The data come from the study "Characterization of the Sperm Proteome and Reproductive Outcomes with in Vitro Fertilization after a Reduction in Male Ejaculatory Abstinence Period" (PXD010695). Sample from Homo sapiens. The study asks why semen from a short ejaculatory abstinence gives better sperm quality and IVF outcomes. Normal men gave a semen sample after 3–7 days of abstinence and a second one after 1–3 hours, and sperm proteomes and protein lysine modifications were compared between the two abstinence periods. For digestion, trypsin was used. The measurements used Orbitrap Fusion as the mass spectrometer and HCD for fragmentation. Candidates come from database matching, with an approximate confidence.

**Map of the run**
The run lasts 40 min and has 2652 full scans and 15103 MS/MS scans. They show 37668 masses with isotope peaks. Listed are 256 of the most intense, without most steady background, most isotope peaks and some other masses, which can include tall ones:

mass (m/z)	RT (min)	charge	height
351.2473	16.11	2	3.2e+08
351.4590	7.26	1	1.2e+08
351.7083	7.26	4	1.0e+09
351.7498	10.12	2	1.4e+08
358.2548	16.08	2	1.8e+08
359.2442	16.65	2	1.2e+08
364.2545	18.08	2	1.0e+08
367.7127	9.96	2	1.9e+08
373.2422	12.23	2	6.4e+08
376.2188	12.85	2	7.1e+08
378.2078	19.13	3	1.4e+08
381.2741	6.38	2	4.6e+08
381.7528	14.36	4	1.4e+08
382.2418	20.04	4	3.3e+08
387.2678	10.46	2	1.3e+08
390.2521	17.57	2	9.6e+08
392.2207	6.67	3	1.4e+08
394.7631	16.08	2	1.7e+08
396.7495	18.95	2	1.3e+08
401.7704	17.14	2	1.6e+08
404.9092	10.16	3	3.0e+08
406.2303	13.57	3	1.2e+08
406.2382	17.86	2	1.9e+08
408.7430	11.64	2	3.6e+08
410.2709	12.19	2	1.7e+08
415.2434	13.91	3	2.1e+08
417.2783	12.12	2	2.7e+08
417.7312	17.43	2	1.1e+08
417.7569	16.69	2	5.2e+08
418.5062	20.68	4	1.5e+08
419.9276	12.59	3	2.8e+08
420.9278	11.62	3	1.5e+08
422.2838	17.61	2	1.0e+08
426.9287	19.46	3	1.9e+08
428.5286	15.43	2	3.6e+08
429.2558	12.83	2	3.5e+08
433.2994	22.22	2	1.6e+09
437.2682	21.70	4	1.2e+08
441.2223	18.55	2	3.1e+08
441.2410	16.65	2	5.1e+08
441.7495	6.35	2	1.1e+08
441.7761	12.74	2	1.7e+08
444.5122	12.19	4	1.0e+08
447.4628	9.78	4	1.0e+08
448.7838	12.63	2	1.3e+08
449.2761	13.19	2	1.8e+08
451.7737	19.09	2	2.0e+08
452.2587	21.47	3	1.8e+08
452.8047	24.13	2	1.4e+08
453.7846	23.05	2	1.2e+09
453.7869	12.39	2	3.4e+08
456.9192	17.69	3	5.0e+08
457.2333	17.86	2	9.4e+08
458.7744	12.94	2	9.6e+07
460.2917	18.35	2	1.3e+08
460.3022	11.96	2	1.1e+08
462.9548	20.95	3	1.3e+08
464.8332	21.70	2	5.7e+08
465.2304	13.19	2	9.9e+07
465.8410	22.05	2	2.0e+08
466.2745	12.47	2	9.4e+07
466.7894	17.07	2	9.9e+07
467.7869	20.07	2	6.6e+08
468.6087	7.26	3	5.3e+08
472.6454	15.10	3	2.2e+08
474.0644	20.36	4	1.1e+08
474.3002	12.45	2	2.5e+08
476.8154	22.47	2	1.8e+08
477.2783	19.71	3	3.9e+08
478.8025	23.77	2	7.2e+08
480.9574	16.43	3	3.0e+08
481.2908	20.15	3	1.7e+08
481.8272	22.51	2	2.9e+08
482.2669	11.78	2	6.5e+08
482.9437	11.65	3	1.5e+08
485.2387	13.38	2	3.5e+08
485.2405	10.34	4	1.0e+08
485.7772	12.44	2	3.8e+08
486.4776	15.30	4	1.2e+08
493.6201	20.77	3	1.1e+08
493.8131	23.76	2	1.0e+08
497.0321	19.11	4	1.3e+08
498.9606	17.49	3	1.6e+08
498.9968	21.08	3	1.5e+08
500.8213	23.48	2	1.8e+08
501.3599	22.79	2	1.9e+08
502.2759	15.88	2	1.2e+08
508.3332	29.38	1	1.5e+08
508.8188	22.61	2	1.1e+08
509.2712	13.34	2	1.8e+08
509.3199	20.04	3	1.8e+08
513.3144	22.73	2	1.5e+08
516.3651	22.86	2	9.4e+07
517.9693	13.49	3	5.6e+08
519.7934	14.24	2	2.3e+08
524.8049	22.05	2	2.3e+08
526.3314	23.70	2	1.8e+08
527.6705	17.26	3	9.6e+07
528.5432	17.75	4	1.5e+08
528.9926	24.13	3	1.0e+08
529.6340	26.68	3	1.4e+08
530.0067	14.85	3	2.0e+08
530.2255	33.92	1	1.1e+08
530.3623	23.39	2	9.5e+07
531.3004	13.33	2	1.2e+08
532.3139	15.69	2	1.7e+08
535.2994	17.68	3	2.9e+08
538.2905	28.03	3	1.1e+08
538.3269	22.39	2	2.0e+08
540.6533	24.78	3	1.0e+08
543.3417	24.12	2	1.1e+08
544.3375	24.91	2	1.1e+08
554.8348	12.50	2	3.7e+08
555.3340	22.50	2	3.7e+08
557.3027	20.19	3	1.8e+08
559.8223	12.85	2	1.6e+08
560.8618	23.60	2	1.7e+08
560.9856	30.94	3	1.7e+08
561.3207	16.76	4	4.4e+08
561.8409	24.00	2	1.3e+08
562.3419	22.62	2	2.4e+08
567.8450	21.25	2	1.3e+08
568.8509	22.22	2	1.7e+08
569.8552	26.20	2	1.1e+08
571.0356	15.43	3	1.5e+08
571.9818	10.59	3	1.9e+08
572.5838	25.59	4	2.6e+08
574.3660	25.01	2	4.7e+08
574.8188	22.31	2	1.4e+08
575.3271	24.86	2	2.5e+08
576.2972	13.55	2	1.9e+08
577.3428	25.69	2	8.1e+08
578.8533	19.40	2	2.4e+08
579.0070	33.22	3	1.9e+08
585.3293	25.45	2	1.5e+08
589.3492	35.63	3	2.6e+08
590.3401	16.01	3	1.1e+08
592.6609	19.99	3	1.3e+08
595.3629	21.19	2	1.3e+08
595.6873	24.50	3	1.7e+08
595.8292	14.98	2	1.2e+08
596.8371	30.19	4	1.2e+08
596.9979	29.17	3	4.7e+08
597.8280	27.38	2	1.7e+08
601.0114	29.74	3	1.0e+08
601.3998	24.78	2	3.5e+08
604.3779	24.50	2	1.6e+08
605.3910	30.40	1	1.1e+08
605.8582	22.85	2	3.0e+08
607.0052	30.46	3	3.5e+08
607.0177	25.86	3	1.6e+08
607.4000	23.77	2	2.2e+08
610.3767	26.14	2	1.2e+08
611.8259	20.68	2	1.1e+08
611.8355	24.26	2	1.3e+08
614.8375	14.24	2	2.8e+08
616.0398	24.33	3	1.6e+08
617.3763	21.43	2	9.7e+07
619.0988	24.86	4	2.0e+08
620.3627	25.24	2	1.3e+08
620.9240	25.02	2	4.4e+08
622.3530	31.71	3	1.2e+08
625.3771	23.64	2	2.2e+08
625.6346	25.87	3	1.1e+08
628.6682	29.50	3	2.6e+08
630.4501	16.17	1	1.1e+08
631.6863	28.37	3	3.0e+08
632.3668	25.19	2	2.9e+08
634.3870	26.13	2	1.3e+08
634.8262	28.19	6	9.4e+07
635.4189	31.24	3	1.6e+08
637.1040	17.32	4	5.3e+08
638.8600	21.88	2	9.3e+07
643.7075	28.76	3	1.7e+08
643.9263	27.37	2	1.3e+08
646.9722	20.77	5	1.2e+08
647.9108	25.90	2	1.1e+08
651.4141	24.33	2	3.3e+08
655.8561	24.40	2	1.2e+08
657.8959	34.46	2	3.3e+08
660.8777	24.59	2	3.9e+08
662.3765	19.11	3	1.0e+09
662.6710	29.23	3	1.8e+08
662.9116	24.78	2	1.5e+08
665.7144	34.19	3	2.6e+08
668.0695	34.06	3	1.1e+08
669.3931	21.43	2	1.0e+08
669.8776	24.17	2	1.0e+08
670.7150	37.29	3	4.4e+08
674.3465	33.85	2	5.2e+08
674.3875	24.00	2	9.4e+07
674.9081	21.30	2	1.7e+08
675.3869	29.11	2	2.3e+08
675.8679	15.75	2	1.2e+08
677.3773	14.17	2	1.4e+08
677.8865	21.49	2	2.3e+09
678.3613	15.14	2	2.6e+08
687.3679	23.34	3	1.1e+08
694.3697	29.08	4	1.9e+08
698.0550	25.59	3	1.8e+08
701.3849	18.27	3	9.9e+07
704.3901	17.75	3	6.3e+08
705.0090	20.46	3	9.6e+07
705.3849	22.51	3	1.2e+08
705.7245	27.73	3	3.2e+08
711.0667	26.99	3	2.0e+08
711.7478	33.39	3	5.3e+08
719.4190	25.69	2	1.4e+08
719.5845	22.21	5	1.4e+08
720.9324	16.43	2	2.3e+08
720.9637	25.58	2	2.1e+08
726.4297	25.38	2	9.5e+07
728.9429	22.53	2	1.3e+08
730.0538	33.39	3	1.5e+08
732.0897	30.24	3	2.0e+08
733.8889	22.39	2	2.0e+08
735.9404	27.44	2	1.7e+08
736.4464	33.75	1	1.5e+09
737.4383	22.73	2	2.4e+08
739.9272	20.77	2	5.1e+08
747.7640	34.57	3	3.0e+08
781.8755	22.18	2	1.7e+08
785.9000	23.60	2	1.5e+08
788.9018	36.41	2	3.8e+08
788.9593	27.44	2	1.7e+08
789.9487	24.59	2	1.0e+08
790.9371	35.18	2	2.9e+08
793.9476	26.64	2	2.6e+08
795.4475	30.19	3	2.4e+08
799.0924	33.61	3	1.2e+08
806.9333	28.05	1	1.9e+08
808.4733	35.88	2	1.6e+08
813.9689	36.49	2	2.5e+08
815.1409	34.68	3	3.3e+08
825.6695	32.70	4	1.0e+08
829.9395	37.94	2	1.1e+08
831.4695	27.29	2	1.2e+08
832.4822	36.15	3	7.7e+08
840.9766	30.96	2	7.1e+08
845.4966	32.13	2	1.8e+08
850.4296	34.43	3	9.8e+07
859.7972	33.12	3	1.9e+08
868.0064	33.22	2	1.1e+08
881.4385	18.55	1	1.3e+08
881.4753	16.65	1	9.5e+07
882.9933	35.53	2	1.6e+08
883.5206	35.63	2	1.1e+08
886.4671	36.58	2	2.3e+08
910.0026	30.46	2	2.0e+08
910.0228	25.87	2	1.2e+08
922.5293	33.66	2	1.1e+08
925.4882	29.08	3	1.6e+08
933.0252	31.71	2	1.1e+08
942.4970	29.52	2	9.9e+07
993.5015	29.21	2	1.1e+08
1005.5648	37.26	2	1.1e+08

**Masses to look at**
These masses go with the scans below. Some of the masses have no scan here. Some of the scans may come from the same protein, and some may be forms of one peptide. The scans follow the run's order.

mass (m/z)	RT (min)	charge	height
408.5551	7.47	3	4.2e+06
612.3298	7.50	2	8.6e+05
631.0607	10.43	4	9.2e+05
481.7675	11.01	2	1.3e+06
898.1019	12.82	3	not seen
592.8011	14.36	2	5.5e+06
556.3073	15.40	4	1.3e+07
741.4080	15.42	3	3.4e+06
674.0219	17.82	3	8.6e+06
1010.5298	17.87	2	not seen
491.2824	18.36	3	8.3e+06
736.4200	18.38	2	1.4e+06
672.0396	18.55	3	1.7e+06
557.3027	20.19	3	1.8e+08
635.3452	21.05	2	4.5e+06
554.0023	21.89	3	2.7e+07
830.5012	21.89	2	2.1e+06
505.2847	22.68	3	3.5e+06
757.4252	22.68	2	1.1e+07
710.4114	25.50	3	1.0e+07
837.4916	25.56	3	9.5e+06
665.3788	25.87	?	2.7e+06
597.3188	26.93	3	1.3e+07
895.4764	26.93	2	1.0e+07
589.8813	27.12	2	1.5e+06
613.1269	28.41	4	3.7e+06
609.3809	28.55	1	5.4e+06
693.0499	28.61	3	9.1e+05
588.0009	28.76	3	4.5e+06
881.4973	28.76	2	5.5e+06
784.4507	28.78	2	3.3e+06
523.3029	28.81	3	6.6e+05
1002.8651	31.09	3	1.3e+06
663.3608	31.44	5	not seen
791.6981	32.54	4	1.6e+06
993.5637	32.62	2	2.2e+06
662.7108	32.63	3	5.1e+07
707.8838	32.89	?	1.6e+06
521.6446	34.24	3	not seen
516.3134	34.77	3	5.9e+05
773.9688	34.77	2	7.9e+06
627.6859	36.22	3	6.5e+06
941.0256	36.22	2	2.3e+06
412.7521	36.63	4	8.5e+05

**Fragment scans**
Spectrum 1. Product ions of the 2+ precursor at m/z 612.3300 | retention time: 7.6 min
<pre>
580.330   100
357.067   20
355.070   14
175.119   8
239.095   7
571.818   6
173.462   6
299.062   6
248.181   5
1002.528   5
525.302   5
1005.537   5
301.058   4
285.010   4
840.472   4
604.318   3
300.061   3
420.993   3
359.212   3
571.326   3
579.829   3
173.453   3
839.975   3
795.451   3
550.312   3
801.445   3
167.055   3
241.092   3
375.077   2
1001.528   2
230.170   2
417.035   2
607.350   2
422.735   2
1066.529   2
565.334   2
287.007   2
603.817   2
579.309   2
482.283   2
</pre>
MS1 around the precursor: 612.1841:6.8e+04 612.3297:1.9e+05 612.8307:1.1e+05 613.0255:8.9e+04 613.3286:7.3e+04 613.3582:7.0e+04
Likeliest peptide: [+229.1629]-EM[+15.9949]HVGHLR (90%)
Matched peaks: 175.119 (y1) | 230.170 (cleaved tag) | 359.212 (b1) | 482.283 (y4) | 579.309 (b3-CH4SO) | 580.330 (precursor-CH4SO^2) | 603.817 (precursor-NH3^2) | 801.445 (y7-CH4SO)

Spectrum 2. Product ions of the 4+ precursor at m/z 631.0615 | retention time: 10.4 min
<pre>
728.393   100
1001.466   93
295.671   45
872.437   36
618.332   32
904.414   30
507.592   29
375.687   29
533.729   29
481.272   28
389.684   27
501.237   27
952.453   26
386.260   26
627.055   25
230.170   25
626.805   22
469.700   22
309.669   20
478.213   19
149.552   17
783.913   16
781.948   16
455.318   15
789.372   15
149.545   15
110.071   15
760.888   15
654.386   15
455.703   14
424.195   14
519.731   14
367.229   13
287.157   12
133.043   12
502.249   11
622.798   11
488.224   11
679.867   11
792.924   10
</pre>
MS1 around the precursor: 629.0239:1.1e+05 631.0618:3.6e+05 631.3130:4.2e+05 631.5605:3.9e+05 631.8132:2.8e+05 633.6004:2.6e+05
Likeliest peptide: [+229.1629]-HNHC[+57.0215]C[+57.0215]QPK[+229.1629]PPC[+57.0215]C[+57.0215]IQAR (99%)
Matched peaks: 110.071 (immonium H) | 133.043 (immonium C(cam)) | 230.170 (cleaved tag) | 309.669 (b3^2) | 367.229 (b1) | 389.684 (b4^2) | 455.318 (int. PK[+229.1629]) | 469.700 (b5^2) | 481.272 (b2) | 501.237 (y8^2) | 507.592 (b8^3) | 533.729 (b6^2) | 618.332 (b3) | 626.805 (precursor-NH3^4) | 627.055 (precursor-NH3^4+i) | 679.867 (y9^2) | 728.393 (y10^2) | 760.888 (b8^2) | 783.913 (y11-NH3^2) | 872.437 (y12^2) | 904.414 (y7) | 952.453 (y13^2) | 1001.466 (y8)

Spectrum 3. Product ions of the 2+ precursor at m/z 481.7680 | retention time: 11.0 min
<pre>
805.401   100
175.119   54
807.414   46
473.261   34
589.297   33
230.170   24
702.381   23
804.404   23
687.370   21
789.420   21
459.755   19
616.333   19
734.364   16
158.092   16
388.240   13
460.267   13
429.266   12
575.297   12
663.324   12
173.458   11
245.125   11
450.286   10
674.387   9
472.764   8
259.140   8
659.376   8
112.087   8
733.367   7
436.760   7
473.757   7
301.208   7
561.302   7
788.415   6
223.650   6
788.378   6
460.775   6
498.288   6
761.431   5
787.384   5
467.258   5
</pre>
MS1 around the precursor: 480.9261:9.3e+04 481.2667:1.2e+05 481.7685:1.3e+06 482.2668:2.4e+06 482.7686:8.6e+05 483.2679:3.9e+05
Likeliest peptide: [+229.1629]-GTPMATR (95%)
Matched peaks: 112.087 (immonium R-NH3) | 158.092 (y1-NH3) | 175.119 (y1) | 230.170 (cleaved tag) | 259.140 (y2-NH3) | 388.240 (b2) | 472.764 (precursor-H2O^2) | 575.297 (y5) | 616.333 (b4) | 659.376 (a5) | 687.370 (b5) | 788.415 (b6)

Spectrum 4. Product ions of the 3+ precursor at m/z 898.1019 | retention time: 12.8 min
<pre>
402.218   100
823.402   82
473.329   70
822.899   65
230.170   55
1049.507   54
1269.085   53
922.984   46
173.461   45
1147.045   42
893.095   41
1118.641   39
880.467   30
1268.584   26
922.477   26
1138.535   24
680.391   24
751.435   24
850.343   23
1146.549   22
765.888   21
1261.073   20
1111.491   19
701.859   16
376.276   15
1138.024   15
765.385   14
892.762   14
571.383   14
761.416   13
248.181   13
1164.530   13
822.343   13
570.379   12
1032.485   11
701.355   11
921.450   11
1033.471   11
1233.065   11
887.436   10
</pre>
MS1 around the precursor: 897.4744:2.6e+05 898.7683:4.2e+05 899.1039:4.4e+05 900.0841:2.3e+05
Likeliest peptide: [+229.1629]-GN[+0.9840]QC[+57.0215]C[+57.0215]PPK[+229.1629]QNQC[+57.0215]C[+57.0215]QPK[+229.1629] (98%)
Matched peaks: 230.170 (cleaved tag) | 376.276 (y1) | 402.218 (b2) | 473.329 (y2) | 701.355 (b8^2) | 701.859 (b8^2+i) | 761.416 (y4) | 765.385 (b9^2) | 765.888 (b9^2+i) | 822.343 (a5) | 850.343 (b5) | 921.450 (y5) | 1032.485 (y6-NH3) | 1049.507 (y6)

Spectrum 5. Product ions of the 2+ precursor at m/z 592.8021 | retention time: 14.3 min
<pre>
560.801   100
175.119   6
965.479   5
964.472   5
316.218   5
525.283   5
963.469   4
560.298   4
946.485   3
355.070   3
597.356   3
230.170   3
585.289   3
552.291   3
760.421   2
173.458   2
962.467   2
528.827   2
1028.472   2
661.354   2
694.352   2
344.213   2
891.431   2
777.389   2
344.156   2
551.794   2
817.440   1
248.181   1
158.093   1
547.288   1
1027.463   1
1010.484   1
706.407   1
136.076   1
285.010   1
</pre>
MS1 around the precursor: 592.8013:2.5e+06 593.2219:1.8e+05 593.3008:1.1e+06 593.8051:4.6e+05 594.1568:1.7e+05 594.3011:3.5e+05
Likeliest peptide: [+229.1629]-NM[+15.9949]GLYGER (90%)
Matched peaks: 136.076 (immonium Y) | 158.093 (y1-NH3) | 175.119 (y1) | 230.170 (cleaved tag) | 316.218 (a1) | 344.156 (y3-NH3) | 344.213 (b1) | 560.801 (precursor-CH4SO^2) | 597.356 (b4-CH4SO) | 661.354 (b4) | 694.352 (y6) | 760.421 (b5-CH4SO) | 777.389 (y7-CH4SO) | 817.440 (b6-CH4SO) | 946.485 (b7-CH4SO) | 1010.484 (b7)

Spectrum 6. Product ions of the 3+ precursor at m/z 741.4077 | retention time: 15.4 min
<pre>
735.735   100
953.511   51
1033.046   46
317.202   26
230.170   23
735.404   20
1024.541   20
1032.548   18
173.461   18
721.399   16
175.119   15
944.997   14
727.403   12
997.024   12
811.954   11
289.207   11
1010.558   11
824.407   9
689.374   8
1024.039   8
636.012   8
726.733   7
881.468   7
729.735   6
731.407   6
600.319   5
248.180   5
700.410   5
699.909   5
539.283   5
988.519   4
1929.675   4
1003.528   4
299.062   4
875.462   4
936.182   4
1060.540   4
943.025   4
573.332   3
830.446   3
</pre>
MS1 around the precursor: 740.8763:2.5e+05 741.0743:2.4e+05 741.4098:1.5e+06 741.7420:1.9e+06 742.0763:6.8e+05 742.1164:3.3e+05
Likeliest peptide: [+229.1629]-SPGETSK[+229.1629]PRPFAGGGYR (90%)
Matched peaks: 175.119 (y1) | 230.170 (cleaved tag) | 289.207 (a1) | 317.202 (b1) | 539.283 (y10^2) | 573.332 (b7^2) | 600.319 (b4) | 636.012 (y16^3) | 699.909 (b9^2) | 700.410 (b9^2+i) | 735.404 (precursor-H2O^3) | 735.735 (precursor-NH3^3) | 811.954 (y13^2) | 824.407 (y8) | 943.025 (b15^2) | 944.997 (y16-NH3^2) | 953.511 (y16^2) | 1060.540 (y10-NH3)

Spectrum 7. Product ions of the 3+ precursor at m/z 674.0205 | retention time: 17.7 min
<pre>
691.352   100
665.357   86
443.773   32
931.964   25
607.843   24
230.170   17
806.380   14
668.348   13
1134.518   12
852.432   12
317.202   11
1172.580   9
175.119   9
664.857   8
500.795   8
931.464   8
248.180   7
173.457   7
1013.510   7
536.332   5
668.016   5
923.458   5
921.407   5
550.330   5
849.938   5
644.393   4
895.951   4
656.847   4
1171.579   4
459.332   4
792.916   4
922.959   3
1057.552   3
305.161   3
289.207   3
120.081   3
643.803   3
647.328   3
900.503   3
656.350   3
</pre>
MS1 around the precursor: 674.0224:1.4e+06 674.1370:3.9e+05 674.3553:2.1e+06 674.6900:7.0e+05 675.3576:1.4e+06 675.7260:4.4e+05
Likeliest peptide: [+229.1629]-SPK[+229.1629]DNVDDPTGNFR (99%)
Matched peaks: 120.081 (immonium F) | 175.119 (y1) | 230.170 (cleaved tag) | 289.207 (a1) | 305.161 (y2-NH3) | 317.202 (b1) | 443.773 (b4^2) | 500.795 (b5^2) | 550.330 (b6^2) | 607.843 (b7^2) | 656.350 (b8-H2O^2) | 656.847 (b8-NH3^2) | 665.357 (b8^2) | 668.016 (precursor-H2O^3) | 668.348 (precursor-NH3^3) | 691.352 (y6) | 792.916 (b11^2) | 806.380 (y7) | 849.938 (b12^2) | 852.432 (y13^2) | 921.407 (y8) | 1134.518 (y10)

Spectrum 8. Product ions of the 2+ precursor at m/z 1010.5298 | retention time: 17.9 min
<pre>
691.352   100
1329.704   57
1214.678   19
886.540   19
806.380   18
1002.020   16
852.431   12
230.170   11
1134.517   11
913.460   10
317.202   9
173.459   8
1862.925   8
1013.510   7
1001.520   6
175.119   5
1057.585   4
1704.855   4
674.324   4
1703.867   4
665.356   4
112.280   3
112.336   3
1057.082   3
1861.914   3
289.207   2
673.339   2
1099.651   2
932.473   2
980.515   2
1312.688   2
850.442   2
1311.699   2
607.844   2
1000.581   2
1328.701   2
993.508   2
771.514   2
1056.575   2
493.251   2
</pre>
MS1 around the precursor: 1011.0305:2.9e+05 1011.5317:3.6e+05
The same neutral mass as scan 7, at another charge and at about the same time. Shared peaks include that scan's b1, b7^2, b8^2, y1, y6, y7, y10 and y13^2.
Likeliest peptide: [+229.1629]-SPK[+229.1629]DNVDDPTGNFR (99%)
Matched peaks: 175.119 (y1) | 230.170 (cleaved tag) | 289.207 (a1) | 317.202 (b1) | 493.251 (y4) | 607.844 (b7^2) | 665.356 (b8^2) | 673.339 (y6-H2O) | 674.324 (y6-NH3) | 691.352 (y6) | 771.514 (b3) | 806.380 (y7) | 852.431 (y13^2) | 886.540 (b4) | 1000.581 (b5) | 1001.520 (precursor-H2O^2) | 1002.020 (precursor-NH3^2) | 1099.651 (b6) | 1134.517 (y10) | 1214.678 (b7) | 1311.699 (b8-H2O) | 1312.688 (b8-NH3) | 1329.704 (b8) | 1703.867 (y13)

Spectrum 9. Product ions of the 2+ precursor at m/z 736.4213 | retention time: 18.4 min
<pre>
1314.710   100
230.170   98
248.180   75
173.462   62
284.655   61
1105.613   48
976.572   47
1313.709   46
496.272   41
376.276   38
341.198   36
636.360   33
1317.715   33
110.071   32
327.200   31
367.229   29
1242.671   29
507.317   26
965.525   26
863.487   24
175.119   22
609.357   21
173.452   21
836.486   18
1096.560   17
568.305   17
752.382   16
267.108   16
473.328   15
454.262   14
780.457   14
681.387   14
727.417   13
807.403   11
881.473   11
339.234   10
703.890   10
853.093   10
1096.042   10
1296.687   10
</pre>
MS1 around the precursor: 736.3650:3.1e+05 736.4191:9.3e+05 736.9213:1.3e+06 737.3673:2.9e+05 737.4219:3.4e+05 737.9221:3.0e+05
Likeliest peptide: [+229.1629]-HELQVEMK[+229.1629] (99%)
Matched peaks: 110.071 (immonium H) | 230.170 (cleaved tag) | 339.234 (a1) | 367.229 (b1) | 376.276 (y1) | 496.272 (b2) | 507.317 (y2) | 609.357 (b3) | 636.360 (y3) | 727.417 (precursor-H2O^2) | 836.486 (b5) | 863.487 (y5) | 965.525 (b6) | 976.572 (y6) | 1096.560 (b7) | 1105.613 (y7)

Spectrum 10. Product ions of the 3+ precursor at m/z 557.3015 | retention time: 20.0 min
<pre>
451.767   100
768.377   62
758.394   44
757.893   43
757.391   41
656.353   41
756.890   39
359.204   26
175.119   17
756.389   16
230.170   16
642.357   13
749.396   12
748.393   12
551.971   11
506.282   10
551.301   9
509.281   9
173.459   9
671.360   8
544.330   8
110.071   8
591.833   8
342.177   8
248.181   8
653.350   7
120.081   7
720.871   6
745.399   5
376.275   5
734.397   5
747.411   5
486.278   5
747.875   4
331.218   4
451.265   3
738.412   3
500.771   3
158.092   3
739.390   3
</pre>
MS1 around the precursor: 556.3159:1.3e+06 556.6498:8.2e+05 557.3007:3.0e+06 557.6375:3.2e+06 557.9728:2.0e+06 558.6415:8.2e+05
Likeliest peptide: not identified

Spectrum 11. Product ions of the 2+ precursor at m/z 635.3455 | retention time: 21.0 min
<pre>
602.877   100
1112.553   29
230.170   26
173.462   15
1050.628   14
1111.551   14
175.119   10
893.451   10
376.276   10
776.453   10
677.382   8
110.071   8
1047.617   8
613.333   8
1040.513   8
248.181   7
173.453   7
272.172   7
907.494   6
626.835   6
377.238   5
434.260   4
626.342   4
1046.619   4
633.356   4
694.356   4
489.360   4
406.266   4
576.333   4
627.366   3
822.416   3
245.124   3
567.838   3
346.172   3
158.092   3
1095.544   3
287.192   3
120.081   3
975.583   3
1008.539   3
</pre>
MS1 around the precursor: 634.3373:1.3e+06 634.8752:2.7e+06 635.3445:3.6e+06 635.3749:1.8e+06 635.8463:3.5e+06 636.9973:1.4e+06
Likeliest peptide: [+229.1629]-FAQTVMTSR (99%)
Matched peaks: 120.081 (immonium F) | 158.092 (y1-NH3) | 175.119 (y1) | 230.170 (cleaved tag) | 245.124 (y2-NH3) | 346.172 (y3-NH3) | 377.238 (b1) | 576.333 (b3) | 626.342 (precursor-H2O^2) | 626.835 (precursor-NH3^2) | 677.382 (b4) | 694.356 (y6) | 776.453 (b5) | 822.416 (y7) | 893.451 (y8) | 907.494 (b6) | 1008.539 (b7)

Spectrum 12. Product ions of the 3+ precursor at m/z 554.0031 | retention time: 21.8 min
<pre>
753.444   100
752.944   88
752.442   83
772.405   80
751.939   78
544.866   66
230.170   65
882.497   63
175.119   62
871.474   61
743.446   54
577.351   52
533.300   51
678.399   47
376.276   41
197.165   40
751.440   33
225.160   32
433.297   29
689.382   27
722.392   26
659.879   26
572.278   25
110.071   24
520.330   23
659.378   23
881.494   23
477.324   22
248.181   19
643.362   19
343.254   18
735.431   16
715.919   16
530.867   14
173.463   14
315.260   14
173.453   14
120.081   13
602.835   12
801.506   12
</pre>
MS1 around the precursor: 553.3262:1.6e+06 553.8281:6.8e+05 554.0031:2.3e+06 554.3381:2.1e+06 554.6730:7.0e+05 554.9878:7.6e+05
Likeliest peptide: [+229.1629]-IIQFK[+229.1629]PGQDR (90%)
Matched peaks: 120.081 (immonium F) | 175.119 (y1) | 230.170 (cleaved tag) | 315.260 (a1) | 343.254 (b1) | 544.866 (b5^2) | 572.278 (y5) | 602.835 (y8^2) | 659.378 (y9^2) | 659.879 (y9^2+i) | 743.446 (b9^2)

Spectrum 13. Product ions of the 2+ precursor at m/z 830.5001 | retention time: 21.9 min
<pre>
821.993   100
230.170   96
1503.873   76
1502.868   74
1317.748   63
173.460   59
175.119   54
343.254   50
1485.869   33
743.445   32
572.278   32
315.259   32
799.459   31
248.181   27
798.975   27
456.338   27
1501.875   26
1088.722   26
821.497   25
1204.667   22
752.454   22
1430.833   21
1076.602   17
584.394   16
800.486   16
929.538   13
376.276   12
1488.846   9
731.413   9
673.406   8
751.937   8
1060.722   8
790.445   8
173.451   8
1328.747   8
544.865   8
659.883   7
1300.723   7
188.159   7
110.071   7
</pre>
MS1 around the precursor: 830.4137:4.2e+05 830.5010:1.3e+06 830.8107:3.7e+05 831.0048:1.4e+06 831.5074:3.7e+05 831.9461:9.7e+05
Same neutral mass as scan 12, at another charge and at about the same time. The peaks in common include scan 12's b1, b5^2, b9^2, y1 and y5.
Likeliest peptide: [+229.1629]-IIQFK[+229.1629]PGQDR (99%)
Matched peaks: 175.119 (y1) | 230.170 (cleaved tag) | 315.259 (a1) | 343.254 (b1) | 456.338 (b2) | 544.865 (b5^2) | 572.278 (y5) | 584.394 (b3) | 743.445 (b9^2) | 821.497 (precursor-H2O^2) | 821.993 (precursor-NH3^2) | 929.538 (y6) | 1060.722 (a5) | 1076.602 (y7) | 1088.722 (b5) | 1204.667 (y8) | 1300.723 (y9-NH3) | 1317.748 (y9)

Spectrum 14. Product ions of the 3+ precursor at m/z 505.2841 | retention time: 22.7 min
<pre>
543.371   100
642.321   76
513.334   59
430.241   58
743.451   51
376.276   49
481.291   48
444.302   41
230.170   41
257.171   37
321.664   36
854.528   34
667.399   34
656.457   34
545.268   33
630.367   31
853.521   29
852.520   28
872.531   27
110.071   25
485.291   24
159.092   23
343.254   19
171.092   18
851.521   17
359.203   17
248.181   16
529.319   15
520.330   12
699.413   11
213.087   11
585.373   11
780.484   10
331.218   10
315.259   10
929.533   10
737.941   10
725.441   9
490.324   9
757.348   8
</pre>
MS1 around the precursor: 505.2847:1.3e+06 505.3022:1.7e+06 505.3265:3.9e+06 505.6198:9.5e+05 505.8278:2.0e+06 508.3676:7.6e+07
Likeliest peptide: [+229.1629]-TLVLTDPDAPSR (99%)
Matched peaks: 213.087 (int. DP) | 230.170 (cleaved tag) | 321.664 (y6^2) | 331.218 (b1) | 359.203 (y3) | 430.241 (y4) | 444.302 (b2) | 543.371 (b3) | 545.268 (y5) | 642.321 (y6) | 656.457 (b4) | 757.348 (y7) | 872.531 (b6)

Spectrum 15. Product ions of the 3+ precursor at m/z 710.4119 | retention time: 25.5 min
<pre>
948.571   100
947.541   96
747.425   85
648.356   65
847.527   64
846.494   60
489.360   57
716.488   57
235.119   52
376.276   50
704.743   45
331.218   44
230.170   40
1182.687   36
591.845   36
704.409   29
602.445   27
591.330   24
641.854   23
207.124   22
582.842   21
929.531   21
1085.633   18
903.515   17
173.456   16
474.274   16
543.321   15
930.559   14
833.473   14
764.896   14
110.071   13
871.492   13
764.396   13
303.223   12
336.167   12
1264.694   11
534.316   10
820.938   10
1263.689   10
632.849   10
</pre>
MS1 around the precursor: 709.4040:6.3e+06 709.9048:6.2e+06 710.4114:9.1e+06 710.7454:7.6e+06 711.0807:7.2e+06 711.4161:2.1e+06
Likeliest peptide: [+229.1629]-TPGYVVTPHTMNLLK[+229.1629] (99%)
Matched peaks: 110.071 (immonium H) | 207.124 (int. PH-CO) | 230.170 (cleaved tag) | 235.119 (int. PH) | 303.223 (a1) | 331.218 (b1) | 336.167 (int. TPH) | 376.276 (y1) | 489.360 (y2) | 534.316 (y7-H2O^2) | 543.321 (y7^2) | 582.842 (y8-H2O^2) | 591.330 (b9^2) | 591.845 (y8^2) | 602.445 (y3) | 632.849 (b10-H2O^2) | 641.854 (b10^2) | 648.356 (b4) | 704.409 (precursor-H2O^3) | 704.743 (precursor-NH3^3) | 716.488 (y4) | 747.425 (b5) | 764.396 (b12^2) | 764.896 (b12^2+i) | 820.938 (b13^2) | 846.494 (b6) | 847.527 (y5) | 929.531 (b7-H2O) | 930.559 (y6-H2O) | 947.541 (b7) | 948.571 (y6) | 1085.633 (y7) | 1182.687 (y8) | 1264.694 (b10-H2O)

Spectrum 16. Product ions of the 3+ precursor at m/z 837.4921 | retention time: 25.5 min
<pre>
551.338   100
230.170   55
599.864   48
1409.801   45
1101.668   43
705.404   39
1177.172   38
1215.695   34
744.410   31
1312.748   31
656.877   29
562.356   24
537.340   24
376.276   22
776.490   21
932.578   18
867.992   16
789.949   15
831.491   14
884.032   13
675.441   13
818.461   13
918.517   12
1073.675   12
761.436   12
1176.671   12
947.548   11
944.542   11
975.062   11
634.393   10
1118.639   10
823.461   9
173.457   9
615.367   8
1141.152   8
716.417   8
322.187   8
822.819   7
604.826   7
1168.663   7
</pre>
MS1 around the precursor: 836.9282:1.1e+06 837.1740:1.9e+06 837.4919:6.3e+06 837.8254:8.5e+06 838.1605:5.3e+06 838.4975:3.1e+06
Likeliest peptide: [+229.1629]-GGGTLEK[+229.1629]PPPGEGVTLWK[+229.1629] (99%)
Matched peaks: 230.170 (cleaved tag) | 376.276 (y1) | 551.338 (b7^2) | 562.356 (y2) | 599.864 (b8^2) | 615.367 (b5) | 656.877 (y10^2) | 675.441 (y3) | 705.404 (y11^2) | 716.417 (b11-H2O^2) | 744.410 (b6) | 776.490 (y4) | 789.949 (b12^2) | 818.461 (b13^2) | 831.491 (precursor-H2O^3) | 867.992 (b14^2) | 884.032 (y12^2) | 918.517 (b15^2) | 932.578 (y6) | 975.062 (b16^2) | 1073.675 (a7) | 1101.668 (b7) | 1118.639 (y8) | 1215.695 (y9) | 1312.748 (y10) | 1409.801 (y11)

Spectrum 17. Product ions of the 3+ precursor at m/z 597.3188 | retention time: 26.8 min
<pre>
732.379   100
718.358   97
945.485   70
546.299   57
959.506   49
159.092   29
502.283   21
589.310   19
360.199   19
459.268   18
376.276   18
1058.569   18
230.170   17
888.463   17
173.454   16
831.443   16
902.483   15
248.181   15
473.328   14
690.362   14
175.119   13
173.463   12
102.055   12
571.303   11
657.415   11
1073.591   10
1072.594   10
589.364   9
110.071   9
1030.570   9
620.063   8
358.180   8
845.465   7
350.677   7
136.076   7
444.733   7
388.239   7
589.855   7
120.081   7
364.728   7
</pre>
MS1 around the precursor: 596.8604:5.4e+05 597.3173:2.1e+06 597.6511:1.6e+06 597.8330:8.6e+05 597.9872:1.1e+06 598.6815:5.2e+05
Likeliest peptide: [+229.1629]-SANSELGGIWSVGQR (99%)
Matched peaks: 102.055 (immonium E) | 159.092 (immonium W) | 175.119 (y1) | 230.170 (cleaved tag) | 358.180 (y6-NH3^2) | 360.199 (y3) | 388.239 (b2) | 459.268 (y4) | 502.283 (b3) | 546.299 (y5) | 571.303 (b4-H2O) | 589.310 (b4) | 690.362 (a5) | 718.358 (b5) | 732.379 (y6) | 831.443 (b6) | 845.465 (y7) | 888.463 (b7) | 902.483 (y8) | 945.485 (b8) | 959.506 (y9) | 1030.570 (a9) | 1058.569 (b9) | 1072.594 (y10) | 1073.591 (y10+i)

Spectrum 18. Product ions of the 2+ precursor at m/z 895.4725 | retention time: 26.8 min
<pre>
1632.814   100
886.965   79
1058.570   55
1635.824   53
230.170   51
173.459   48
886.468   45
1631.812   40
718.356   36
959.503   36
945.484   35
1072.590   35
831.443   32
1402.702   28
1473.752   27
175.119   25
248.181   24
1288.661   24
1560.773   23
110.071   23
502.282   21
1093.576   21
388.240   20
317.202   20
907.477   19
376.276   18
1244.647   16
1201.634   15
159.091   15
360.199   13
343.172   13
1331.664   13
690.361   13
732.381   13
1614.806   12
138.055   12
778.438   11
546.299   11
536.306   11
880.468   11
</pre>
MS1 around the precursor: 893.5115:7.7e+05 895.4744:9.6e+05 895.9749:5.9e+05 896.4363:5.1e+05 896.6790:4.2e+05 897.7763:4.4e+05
The same neutral mass as scan 17, at another charge and at about the same time. Shared peaks include that scan's b8, b9, y1, y3, y5, y6, y9 and y10.
Likeliest peptide: [+229.1629]-SANSELGGIWSVGQR (99%)
Matched peaks: 159.091 (immonium W) | 175.119 (y1) | 230.170 (cleaved tag) | 317.202 (b1) | 343.172 (y3-NH3) | 360.199 (y3) | 388.240 (b2) | 502.282 (b3) | 546.299 (y5) | 690.361 (a5) | 718.356 (b5) | 732.381 (y6) | 831.443 (b6) | 886.468 (precursor-H2O^2) | 886.965 (precursor-NH3^2) | 945.484 (b8) | 959.503 (y9) | 1058.570 (b9) | 1072.590 (y10) | 1201.634 (y11) | 1244.647 (b10) | 1288.661 (y12) | 1402.702 (y13) | 1473.752 (y14)

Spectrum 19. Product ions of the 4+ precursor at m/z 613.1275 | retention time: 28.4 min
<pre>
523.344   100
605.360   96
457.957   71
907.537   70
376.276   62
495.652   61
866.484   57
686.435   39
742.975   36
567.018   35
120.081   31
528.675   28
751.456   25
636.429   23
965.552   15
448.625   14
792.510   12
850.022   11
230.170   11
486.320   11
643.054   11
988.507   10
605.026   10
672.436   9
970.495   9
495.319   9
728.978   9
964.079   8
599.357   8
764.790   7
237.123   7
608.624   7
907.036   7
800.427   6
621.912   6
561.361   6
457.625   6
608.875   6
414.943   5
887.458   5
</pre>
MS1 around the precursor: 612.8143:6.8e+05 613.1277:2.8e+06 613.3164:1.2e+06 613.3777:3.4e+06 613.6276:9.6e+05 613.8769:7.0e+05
Likeliest peptide: [+229.1629]-K[+229.1629]K[+229.1629]SPNELVDDLFK[+229.1629] (99%)
Matched peaks: 120.081 (immonium F) | 230.170 (cleaved tag) | 376.276 (y1) | 414.943 (b5^3) | 457.957 (b6^3) | 495.652 (b7^3) | 523.344 (y2) | 528.675 (b8^3) | 567.018 (b9^3) | 605.360 (b10^3) | 608.624 (precursor-H2O^4) | 608.875 (precursor-NH3^4) | 621.912 (b5^2) | 636.429 (y3) | 643.054 (b11^3) | 686.435 (b6^2) | 742.975 (b7^2) | 751.456 (y4) | 792.510 (b8^2) | 850.022 (b9^2) | 866.484 (y5) | 907.537 (b10^2) | 964.079 (b11^2) | 965.552 (y6)

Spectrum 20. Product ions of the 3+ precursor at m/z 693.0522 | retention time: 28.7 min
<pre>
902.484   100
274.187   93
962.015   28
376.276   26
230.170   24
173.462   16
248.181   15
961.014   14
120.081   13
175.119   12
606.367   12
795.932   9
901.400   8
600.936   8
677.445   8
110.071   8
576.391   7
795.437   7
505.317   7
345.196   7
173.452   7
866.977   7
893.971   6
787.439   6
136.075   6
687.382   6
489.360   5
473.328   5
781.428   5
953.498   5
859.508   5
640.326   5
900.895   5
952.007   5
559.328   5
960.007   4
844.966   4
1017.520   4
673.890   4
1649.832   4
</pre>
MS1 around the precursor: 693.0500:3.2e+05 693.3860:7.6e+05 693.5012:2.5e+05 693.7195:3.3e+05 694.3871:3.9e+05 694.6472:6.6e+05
Likeliest peptide: [+229.1629]-DTLVEMAK[+229.1629]NEVDVR (99%)
Matched peaks: 175.119 (y1) | 230.170 (cleaved tag) | 274.187 (y2) | 345.196 (b1) | 559.328 (b3) | 673.890 (b8^2) | 787.439 (b5) | 795.437 (b10^2) | 795.932 (b10^2+i) | 844.966 (b11^2) | 866.977 (y13^2) | 893.971 (b12-NH3^2) | 902.484 (b12^2) | 952.007 (b13^2)

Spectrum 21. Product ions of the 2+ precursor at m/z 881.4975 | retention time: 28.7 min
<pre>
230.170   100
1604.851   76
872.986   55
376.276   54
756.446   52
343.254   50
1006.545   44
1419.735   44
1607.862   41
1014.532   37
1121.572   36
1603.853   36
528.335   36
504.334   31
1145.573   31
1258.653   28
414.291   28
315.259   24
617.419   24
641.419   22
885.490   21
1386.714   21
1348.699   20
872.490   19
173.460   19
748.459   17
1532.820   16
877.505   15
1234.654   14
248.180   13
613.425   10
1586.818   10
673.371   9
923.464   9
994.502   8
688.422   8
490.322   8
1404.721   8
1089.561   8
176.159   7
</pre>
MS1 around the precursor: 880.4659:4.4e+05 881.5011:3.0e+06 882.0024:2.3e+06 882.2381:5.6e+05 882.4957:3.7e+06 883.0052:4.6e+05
Likeliest peptide: [+229.1629]-LANIDEEMLQK[+229.1629] (99%)
Matched peaks: 230.170 (cleaved tag) | 315.259 (a1) | 343.254 (b1) | 376.276 (y1) | 414.291 (b2) | 504.334 (y2) | 528.335 (b3) | 613.425 (a4) | 617.419 (y3) | 641.419 (b4) | 748.459 (y4) | 756.446 (b5) | 872.490 (precursor-H2O^2) | 872.986 (precursor-NH3^2) | 877.505 (y5) | 885.490 (b6) | 1006.545 (y6) | 1014.532 (b7) | 1121.572 (y7) | 1145.573 (b8) | 1234.654 (y8) | 1258.653 (b9) | 1348.699 (y9) | 1386.714 (b10) | 1419.735 (y10)
Looks chimeric with: [+229.1629]-NSLESYAFNMK[+229.1629] (2+, m/z 881.47): 673.371 (b4) | 923.464 (b6) | 994.502 (b7) | 1089.561 (y7)

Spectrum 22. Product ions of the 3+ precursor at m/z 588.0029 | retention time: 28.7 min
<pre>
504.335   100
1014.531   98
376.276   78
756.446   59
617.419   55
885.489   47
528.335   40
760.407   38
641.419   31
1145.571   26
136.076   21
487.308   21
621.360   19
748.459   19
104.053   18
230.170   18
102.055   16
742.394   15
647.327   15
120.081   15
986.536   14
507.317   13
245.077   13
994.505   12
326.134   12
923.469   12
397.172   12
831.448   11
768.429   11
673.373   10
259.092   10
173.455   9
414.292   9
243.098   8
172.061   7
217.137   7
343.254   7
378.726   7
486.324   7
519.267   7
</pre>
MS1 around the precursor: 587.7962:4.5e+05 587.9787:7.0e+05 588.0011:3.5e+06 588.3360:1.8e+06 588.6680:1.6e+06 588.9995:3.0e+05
The same neutral mass as scan 21, in a different charge state and at about the same time. Shared peaks include scan 21's b5, b6, b7, b8, y1, y2, y3 and y4.
Likeliest peptide: [+229.1629]-LANIDEEMLQK[+229.1629] (90%)
Matched peaks: 102.055 (immonium E) | 104.053 (immonium M) | 230.170 (cleaved tag) | 245.077 (int. DE) | 259.092 (int. EE) | 343.254 (b1) | 376.276 (y1) | 414.292 (b2) | 486.324 (y2-H2O) | 487.308 (y2-NH3) | 504.335 (y2) | 528.335 (b3) | 617.419 (y3) | 641.419 (b4) | 748.459 (y4) | 756.446 (b5) | 885.489 (b6) | 986.536 (a7) | 1014.531 (b7) | 1145.571 (b8)
Looks chimeric with: [+229.1629]-NSLESYAFNMK[+229.1629] (3+, m/z 587.98): 507.317 (y2) | 621.360 (y3) | 673.373 (b4) | 760.407 (b5) | 768.429 (y4) | 923.469 (b6) | 994.505 (b7)

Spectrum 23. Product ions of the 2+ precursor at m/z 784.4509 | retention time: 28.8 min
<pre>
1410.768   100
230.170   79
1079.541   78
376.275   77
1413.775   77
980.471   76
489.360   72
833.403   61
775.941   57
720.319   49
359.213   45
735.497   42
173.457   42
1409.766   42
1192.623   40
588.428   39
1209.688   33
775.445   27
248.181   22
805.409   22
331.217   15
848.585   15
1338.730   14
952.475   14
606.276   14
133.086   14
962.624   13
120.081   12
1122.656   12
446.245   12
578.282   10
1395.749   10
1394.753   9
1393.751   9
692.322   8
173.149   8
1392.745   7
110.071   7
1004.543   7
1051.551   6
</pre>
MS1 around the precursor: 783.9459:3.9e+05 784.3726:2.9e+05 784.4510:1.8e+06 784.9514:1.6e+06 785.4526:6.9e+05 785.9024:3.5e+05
Likeliest peptide: [+229.1629]-ESC[+57.0215]NLFVLK[+229.1629] (99%)
Matched peaks: 120.081 (immonium F) | 230.170 (cleaved tag) | 331.217 (a1) | 359.213 (b1) | 376.275 (y1) | 446.245 (b2) | 489.360 (y2) | 578.282 (a3) | 588.428 (y3) | 606.276 (b3) | 692.322 (a4) | 720.319 (b4) | 735.497 (y4) | 775.445 (precursor-H2O^2) | 775.941 (precursor-NH3^2) | 805.409 (a5) | 833.403 (b5) | 848.585 (y5) | 952.475 (a6) | 962.624 (y6) | 980.471 (b6) | 1051.551 (a7) | 1079.541 (b7) | 1122.656 (y7) | 1192.623 (b8) | 1209.688 (y8)

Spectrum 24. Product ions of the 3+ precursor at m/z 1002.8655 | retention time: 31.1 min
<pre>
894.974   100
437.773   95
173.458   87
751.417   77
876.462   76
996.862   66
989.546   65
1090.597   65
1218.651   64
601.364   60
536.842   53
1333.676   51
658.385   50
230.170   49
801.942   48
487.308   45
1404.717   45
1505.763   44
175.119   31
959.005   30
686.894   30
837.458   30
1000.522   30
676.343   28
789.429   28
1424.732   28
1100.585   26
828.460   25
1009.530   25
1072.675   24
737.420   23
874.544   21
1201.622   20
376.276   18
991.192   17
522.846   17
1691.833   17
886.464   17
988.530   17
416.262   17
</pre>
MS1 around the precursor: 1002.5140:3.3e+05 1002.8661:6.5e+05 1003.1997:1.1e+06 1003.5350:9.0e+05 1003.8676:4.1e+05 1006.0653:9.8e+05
Likeliest peptide: [+229.1629]-TAK[+229.1629]DVVENGETADQTLSLMEQLR (99%)
Matched peaks: 175.119 (y1) | 230.170 (cleaved tag) | 416.262 (y3) | 437.773 (b4^2) | 487.308 (b5^2) | 536.842 (b6^2) | 601.364 (b7^2) | 658.385 (b8^2) | 676.343 (y5) | 686.894 (b9^2) | 751.417 (b10^2) | 789.429 (y6) | 801.942 (b11^2) | 828.460 (b12-H2O^2) | 837.458 (b12^2) | 874.544 (b4) | 876.462 (y7) | 886.464 (b13-NH3^2) | 894.974 (b13^2) | 959.005 (b14^2) | 989.546 (y8) | 996.862 (precursor-H2O^3) | 1000.522 (b15-H2O^2) | 1009.530 (b15^2) | 1072.675 (b6) | 1090.597 (y9) | 1100.585 (b17-H2O^2) | 1201.622 (y10-NH3) | 1218.651 (y10) | 1333.676 (y11) | 1404.717 (y12) | 1505.763 (y13) | 1691.833 (y15)

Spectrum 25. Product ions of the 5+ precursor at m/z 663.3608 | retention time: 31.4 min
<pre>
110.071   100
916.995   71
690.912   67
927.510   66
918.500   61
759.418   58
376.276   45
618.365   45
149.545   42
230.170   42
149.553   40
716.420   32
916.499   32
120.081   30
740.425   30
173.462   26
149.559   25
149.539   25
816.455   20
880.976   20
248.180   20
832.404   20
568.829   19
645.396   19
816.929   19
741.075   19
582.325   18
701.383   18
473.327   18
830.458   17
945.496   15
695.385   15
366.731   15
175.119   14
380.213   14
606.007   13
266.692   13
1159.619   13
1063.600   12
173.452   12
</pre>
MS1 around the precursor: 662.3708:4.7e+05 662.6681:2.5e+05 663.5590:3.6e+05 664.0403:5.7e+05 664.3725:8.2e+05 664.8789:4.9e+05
Likeliest peptide: [+229.1629]-K[+229.1629]WEFSVPFHQALNGFHPAPLC[+57.0215]TIR picked at isotope +2 (75%) / [+229.1629]-K[+229.1629]WEFSVPFHQALN[+0.9840]GFHPAPLC[+57.0215]TIR picked at isotope +1 (15%)
A deamidated peptide is hard to tell from a heavier isotope of the unmodified one.
Matched peaks (top candidate): 110.071 (immonium H) | 120.081 (immonium F) | 175.119 (y1) | 230.170 (cleaved tag) | 380.213 (y6^2) | 568.829 (b5^2) | 582.325 (b10^3) | 606.007 (b11^3) | 618.365 (b6^2) | 740.425 (b8^2) | 759.418 (y6) | 830.458 (y7) | 927.510 (y8)

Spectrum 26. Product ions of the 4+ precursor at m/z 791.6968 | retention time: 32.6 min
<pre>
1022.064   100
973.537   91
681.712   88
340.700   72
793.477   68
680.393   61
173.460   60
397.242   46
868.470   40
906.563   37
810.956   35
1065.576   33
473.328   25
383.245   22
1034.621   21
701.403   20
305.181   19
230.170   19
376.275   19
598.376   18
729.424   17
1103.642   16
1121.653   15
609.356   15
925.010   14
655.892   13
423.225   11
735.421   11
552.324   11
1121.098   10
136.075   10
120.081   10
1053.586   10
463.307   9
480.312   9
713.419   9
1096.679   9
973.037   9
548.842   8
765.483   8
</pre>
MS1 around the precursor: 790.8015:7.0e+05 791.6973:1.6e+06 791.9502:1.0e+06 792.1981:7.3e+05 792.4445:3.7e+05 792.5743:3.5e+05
Likeliest peptide: [+229.1629]-IHEAIIQSPPIDYFDVFK[+229.1629]ESK[+229.1629] (99%)
Matched peaks: 120.081 (immonium F) | 136.075 (immonium Y) | 230.170 (cleaved tag) | 305.181 (b3^2) | 340.700 (b4^2) | 376.275 (y1) | 397.242 (b5^2) | 423.225 (int. PPID) | 463.307 (y2) | 480.312 (b2) | 548.842 (y5^2) | 552.324 (b8-H2O^2) | 598.376 (y6^2) | 609.356 (b3) | 655.892 (y7^2) | 680.393 (b4) | 681.712 (y13^3) | 729.424 (y8^2) | 765.483 (a5) | 793.477 (b5) | 810.956 (y9^2) | 868.470 (y10^2) | 906.563 (b6) | 925.010 (y11^2) | 973.537 (y12^2) | 1022.064 (y13^2) | 1034.621 (b7) | 1065.576 (y14^2) | 1096.679 (y5) | 1103.642 (b8-H2O) | 1121.098 (y15-NH3^2) | 1121.653 (b8)

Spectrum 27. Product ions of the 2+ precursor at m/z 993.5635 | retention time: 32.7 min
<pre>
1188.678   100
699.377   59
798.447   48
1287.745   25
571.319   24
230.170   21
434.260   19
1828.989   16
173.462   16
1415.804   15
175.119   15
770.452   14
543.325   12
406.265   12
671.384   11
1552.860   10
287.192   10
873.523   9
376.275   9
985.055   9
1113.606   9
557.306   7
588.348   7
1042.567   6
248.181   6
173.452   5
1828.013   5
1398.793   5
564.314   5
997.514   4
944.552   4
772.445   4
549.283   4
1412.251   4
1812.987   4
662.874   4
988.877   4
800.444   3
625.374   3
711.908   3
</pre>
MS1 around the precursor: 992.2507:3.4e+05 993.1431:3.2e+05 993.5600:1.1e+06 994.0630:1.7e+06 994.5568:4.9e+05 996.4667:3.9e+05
Likeliest peptide: [+229.1629]-GFHQVPFAPIVFIER (99%)
Matched peaks: 175.119 (y1) | 230.170 (cleaved tag) | 287.192 (b1) | 406.265 (a2) | 434.260 (b2) | 543.325 (a3) | 557.306 (b8^2) | 564.314 (y4) | 571.319 (b3) | 625.374 (int. PFAPIV) | 671.384 (a4) | 699.377 (b4) | 711.908 (b11^2) | 770.452 (a5) | 798.447 (b5) | 873.523 (y7) | 944.552 (y8) | 985.055 (precursor-NH3^2) | 1042.567 (b7) | 1113.606 (b8) | 1188.678 (y10) | 1287.745 (y11) | 1415.804 (y12) | 1552.860 (y13)

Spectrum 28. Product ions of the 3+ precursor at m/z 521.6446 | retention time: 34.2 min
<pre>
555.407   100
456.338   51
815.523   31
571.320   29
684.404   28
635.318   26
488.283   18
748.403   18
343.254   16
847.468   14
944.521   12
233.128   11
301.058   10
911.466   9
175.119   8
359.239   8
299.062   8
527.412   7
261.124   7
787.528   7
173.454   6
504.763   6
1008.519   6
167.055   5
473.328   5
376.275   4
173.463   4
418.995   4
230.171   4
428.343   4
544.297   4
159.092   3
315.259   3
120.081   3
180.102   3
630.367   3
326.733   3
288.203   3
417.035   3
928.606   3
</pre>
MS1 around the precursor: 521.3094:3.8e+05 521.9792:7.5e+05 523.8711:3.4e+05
Likeliest peptide: [+229.1629]-LLVPYLM[+15.9949]EAIR (99%)
Matched peaks: 175.119 (y1) | 230.171 (cleaved tag) | 233.128 (int. PY-CO) | 261.124 (int. PY) | 288.203 (y2) | 315.259 (a1) | 343.254 (b1) | 359.239 (y3) | 428.343 (a2) | 456.338 (b2) | 488.283 (y4) | 504.763 (y8^2) | 527.412 (a3) | 555.407 (b3) | 571.320 (y5-CH4SO) | 635.318 (y5) | 684.404 (y6-CH4SO) | 748.403 (y6) | 787.528 (a5) | 815.523 (b5) | 847.468 (y7-CH4SO) | 911.466 (y7) | 928.606 (b6) | 944.521 (y8-CH4SO) | 1008.519 (y8)

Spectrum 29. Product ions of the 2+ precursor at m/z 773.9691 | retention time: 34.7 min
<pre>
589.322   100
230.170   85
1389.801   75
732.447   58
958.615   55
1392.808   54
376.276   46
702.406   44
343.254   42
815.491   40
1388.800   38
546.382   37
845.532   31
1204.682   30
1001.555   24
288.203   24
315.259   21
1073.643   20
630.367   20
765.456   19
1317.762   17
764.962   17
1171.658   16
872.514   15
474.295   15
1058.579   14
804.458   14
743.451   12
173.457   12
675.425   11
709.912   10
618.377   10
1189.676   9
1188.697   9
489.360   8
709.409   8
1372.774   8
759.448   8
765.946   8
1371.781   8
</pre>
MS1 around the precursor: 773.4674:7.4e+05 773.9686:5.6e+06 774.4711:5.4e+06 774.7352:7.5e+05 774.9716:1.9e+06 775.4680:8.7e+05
Likeliest peptide: [+229.1629]-LMDLLGEGLK[+229.1629] (99%)
Matched peaks: 230.170 (cleaved tag) | 315.259 (a1) | 343.254 (b1) | 376.276 (y1) | 474.295 (b2) | 489.360 (y2) | 546.382 (y3) | 589.322 (b3) | 675.425 (y4) | 702.406 (b4) | 732.447 (y5) | 764.962 (precursor-H2O^2) | 765.456 (precursor-NH3^2) | 815.491 (b5) | 845.532 (y6) | 872.514 (b6) | 958.615 (y7) | 1001.555 (b7) | 1058.579 (b8) | 1073.643 (y8) | 1171.658 (b9) | 1204.682 (y9)

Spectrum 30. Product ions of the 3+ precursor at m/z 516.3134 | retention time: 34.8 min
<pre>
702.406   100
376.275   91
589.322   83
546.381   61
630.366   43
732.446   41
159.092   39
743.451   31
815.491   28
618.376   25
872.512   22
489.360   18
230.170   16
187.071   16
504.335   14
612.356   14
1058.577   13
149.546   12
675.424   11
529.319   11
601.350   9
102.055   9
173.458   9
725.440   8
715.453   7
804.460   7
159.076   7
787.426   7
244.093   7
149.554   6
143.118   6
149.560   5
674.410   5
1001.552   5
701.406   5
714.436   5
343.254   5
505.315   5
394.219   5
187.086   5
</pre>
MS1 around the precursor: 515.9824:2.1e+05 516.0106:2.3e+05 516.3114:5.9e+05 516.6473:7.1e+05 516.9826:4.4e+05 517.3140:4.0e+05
Same neutral mass as scan 29, at another charge and at about the same time. Shared peaks include scan 29's b6, b7, b8, y1, y2, y3, y4 and y5.
Likeliest peptide: [+229.1629]-LMDLLGEGLK[+229.1629] (99%)
Matched peaks: 102.055 (immonium E) | 159.076 (int. GE-CO) | 187.071 (int. GE) | 230.170 (cleaved tag) | 244.093 (int. GEG) | 343.254 (b1) | 376.275 (y1) | 489.360 (y2) | 546.381 (y3) | 589.322 (b3) | 674.410 (a4) | 675.424 (y4) | 702.406 (b4) | 714.436 (y5-H2O) | 732.446 (y5) | 815.491 (b5) | 872.512 (b6) | 1001.552 (b7) | 1058.577 (b8)

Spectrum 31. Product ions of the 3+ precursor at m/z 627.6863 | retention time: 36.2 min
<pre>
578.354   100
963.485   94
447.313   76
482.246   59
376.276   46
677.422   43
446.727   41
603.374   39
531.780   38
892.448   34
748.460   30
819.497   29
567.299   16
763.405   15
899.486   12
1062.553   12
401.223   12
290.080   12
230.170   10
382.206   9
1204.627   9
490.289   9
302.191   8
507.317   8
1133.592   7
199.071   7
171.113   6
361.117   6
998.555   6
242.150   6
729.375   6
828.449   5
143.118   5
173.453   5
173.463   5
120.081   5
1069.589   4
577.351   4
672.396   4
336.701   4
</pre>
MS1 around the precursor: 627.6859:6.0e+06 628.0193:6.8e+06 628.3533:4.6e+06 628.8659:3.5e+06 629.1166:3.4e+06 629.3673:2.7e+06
Likeliest peptide: [+229.1629]-M[+15.9949]LLC[+57.0215]EAVAAVMAK[+229.1629] (99%)
Matched peaks: 143.118 (int. AV-CO) | 171.113 (int. AV) | 230.170 (cleaved tag) | 242.150 (int. AVA) | 290.080 (int. C[+57.0215]E) | 361.117 (int. C[+57.0215]EA) | 376.276 (y1) | 447.313 (y2) | 490.289 (b2) | 578.354 (y3) | 603.374 (b3) | 677.422 (y4) | 748.460 (y5) | 763.405 (b4) | 819.497 (y6) | 828.449 (b5-CH4SO) | 892.448 (b5) | 899.486 (b6-CH4SO) | 963.485 (b6) | 998.555 (b7-CH4SO) | 1062.553 (b7) | 1069.589 (b8-CH4SO) | 1133.592 (b8) | 1204.627 (b9)

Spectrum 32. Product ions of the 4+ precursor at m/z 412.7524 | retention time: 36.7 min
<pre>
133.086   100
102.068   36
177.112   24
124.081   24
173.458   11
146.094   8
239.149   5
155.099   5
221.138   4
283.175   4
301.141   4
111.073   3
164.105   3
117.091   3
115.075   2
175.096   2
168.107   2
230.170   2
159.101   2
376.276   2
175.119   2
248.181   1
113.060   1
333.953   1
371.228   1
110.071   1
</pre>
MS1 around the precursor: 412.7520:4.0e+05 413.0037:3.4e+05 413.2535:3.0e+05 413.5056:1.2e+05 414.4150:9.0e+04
Likeliest peptide: not identified

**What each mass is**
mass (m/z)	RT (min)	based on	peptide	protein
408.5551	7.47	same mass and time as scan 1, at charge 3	[+229.1629]-EM[+15.9949]HVGHLR	RARS1
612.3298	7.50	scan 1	[+229.1629]-EM[+15.9949]HVGHLR	RARS1
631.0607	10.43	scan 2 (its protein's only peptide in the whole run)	[+229.1629]-HNHC[+57.0215]C[+57.0215]QPK[+229.1629]PPC[+57.0215]C[+57.0215]IQAR	SMCP (rests on one peptide)
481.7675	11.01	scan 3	[+229.1629]-GTPMATR	NUP133
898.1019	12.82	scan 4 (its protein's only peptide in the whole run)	[+229.1629]-GN[+0.9840]QC[+57.0215]C[+57.0215]PPK[+229.1629]QNQC[+57.0215]C[+57.0215]QPK[+229.1629]	SMCP (rests on one peptide)
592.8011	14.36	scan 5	[+229.1629]-NM[+15.9949]GLYGER	GOT2
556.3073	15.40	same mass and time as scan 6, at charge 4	[+229.1629]-SPGETSK[+229.1629]PRPFAGGGYR	NSFL1C
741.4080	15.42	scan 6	[+229.1629]-SPGETSK[+229.1629]PRPFAGGGYR	NSFL1C
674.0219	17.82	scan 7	[+229.1629]-SPK[+229.1629]DNVDDPTGNFR	LMAN2
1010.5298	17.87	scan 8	[+229.1629]-SPK[+229.1629]DNVDDPTGNFR	LMAN2
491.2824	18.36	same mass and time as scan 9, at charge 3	[+229.1629]-HELQVEMK[+229.1629]	DIAPH1
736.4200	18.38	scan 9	[+229.1629]-HELQVEMK[+229.1629]	DIAPH1
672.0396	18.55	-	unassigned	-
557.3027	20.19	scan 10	unassigned	-
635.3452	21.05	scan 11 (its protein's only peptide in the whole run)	[+229.1629]-FAQTVMTSR	IRAK4 (rests on one peptide)
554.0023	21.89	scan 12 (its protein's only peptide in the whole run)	[+229.1629]-IIQFK[+229.1629]PGQDR	GNPDA2 (rests on one peptide)
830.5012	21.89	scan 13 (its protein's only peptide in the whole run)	[+229.1629]-IIQFK[+229.1629]PGQDR	GNPDA2 (rests on one peptide)
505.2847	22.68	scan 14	[+229.1629]-TLVLTDPDAPSR	PEBP1
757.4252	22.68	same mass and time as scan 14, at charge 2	[+229.1629]-TLVLTDPDAPSR	PEBP1
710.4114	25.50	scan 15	[+229.1629]-TPGYVVTPHTMNLLK[+229.1629]	QARS1
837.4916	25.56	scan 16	[+229.1629]-GGGTLEK[+229.1629]PPPGEGVTLWK[+229.1629]	TEKTL1
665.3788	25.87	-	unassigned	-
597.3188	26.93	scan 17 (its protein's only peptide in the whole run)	[+229.1629]-SANSELGGIWSVGQR	COPS8 (rests on one peptide)
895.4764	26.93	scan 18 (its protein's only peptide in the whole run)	[+229.1629]-SANSELGGIWSVGQR	COPS8 (rests on one peptide)
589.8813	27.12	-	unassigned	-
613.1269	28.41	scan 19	[+229.1629]-K[+229.1629]K[+229.1629]SPNELVDDLFK[+229.1629]	NSFL1C
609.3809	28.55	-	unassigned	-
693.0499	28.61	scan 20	[+229.1629]-DTLVEMAK[+229.1629]NEVDVR	TEKTL1
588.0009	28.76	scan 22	[+229.1629]-LANIDEEMLQK[+229.1629]	RARS1
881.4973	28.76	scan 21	[+229.1629]-LANIDEEMLQK[+229.1629]	RARS1
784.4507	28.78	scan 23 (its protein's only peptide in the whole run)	[+229.1629]-ESC[+57.0215]NLFVLK[+229.1629]	MMP2 (rests on one peptide)
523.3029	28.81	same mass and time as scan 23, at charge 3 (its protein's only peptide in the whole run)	[+229.1629]-ESC[+57.0215]NLFVLK[+229.1629]	MMP2 (rests on one peptide)
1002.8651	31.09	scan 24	[+229.1629]-TAK[+229.1629]DVVENGETADQTLSLMEQLR	QARS1
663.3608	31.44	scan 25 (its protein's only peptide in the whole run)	[+229.1629]-K[+229.1629]WEFSVPFHQALNGFHPAPLC[+57.0215]TIR picked at isotope +2 (uncertain)	ARMT1 (rests on one peptide)
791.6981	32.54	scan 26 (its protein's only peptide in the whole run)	[+229.1629]-IHEAIIQSPPIDYFDVFK[+229.1629]ESK[+229.1629]	ARMT1 (rests on one peptide)
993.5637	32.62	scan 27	[+229.1629]-GFHQVPFAPIVFIER	QARS1
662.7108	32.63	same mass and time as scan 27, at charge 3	[+229.1629]-GFHQVPFAPIVFIER	QARS1
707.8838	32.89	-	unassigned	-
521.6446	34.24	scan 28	[+229.1629]-LLVPYLM[+15.9949]EAIR	HADH
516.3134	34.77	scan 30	[+229.1629]-LMDLLGEGLK[+229.1629]	RARS1
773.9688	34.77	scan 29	[+229.1629]-LMDLLGEGLK[+229.1629]	RARS1
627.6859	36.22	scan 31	[+229.1629]-M[+15.9949]LLC[+57.0215]EAVAAVMAK[+229.1629]	RARS1
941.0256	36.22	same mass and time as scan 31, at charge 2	[+229.1629]-M[+15.9949]LLC[+57.0215]EAVAAVMAK[+229.1629]	RARS1
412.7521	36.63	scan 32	unassigned	-

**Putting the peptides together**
- Scans 1, 21, 22, 29, 30 and 31: 4 peptides of Arginine--tRNA ligase, cytoplasmic (RARS1, P54136). These scans cover residues 206-213, 462-471, 547-557 and 635-647 of its 660 residues.
- Scans 2 and 4: 2 peptides of Sperm mitochondrial-associated cysteine-rich protein (SMCP, P49901). These scans cover residues 31-46 and 55-70 of its 116 residues.
- Scans 6 and 19: 2 peptides of NSFL1 cofactor p47 (NSFL1C, Q9UNZ2). These scans cover residues 112-124 and 140-156 of its 370 residues.
- Scans 15, 24 and 27: 3 peptides of Glutamine--tRNA ligase (QARS1, P47897). These scans cover residues 203-225, 240-254 and 602-616 of its 775 residues.
- Scans 16 and 20: 2 peptides of Tektin-like protein 1 (TEKTL1, Q8IYK2). These scans cover residues 80-97 and 309-322 of its 499 residues.
- Scans 25 and 26: 2 peptides of Damage-control phosphatase ARMT1 (ARMT1, Q9H993). These scans cover residues 124-144 and 378-401 of its 441 residues.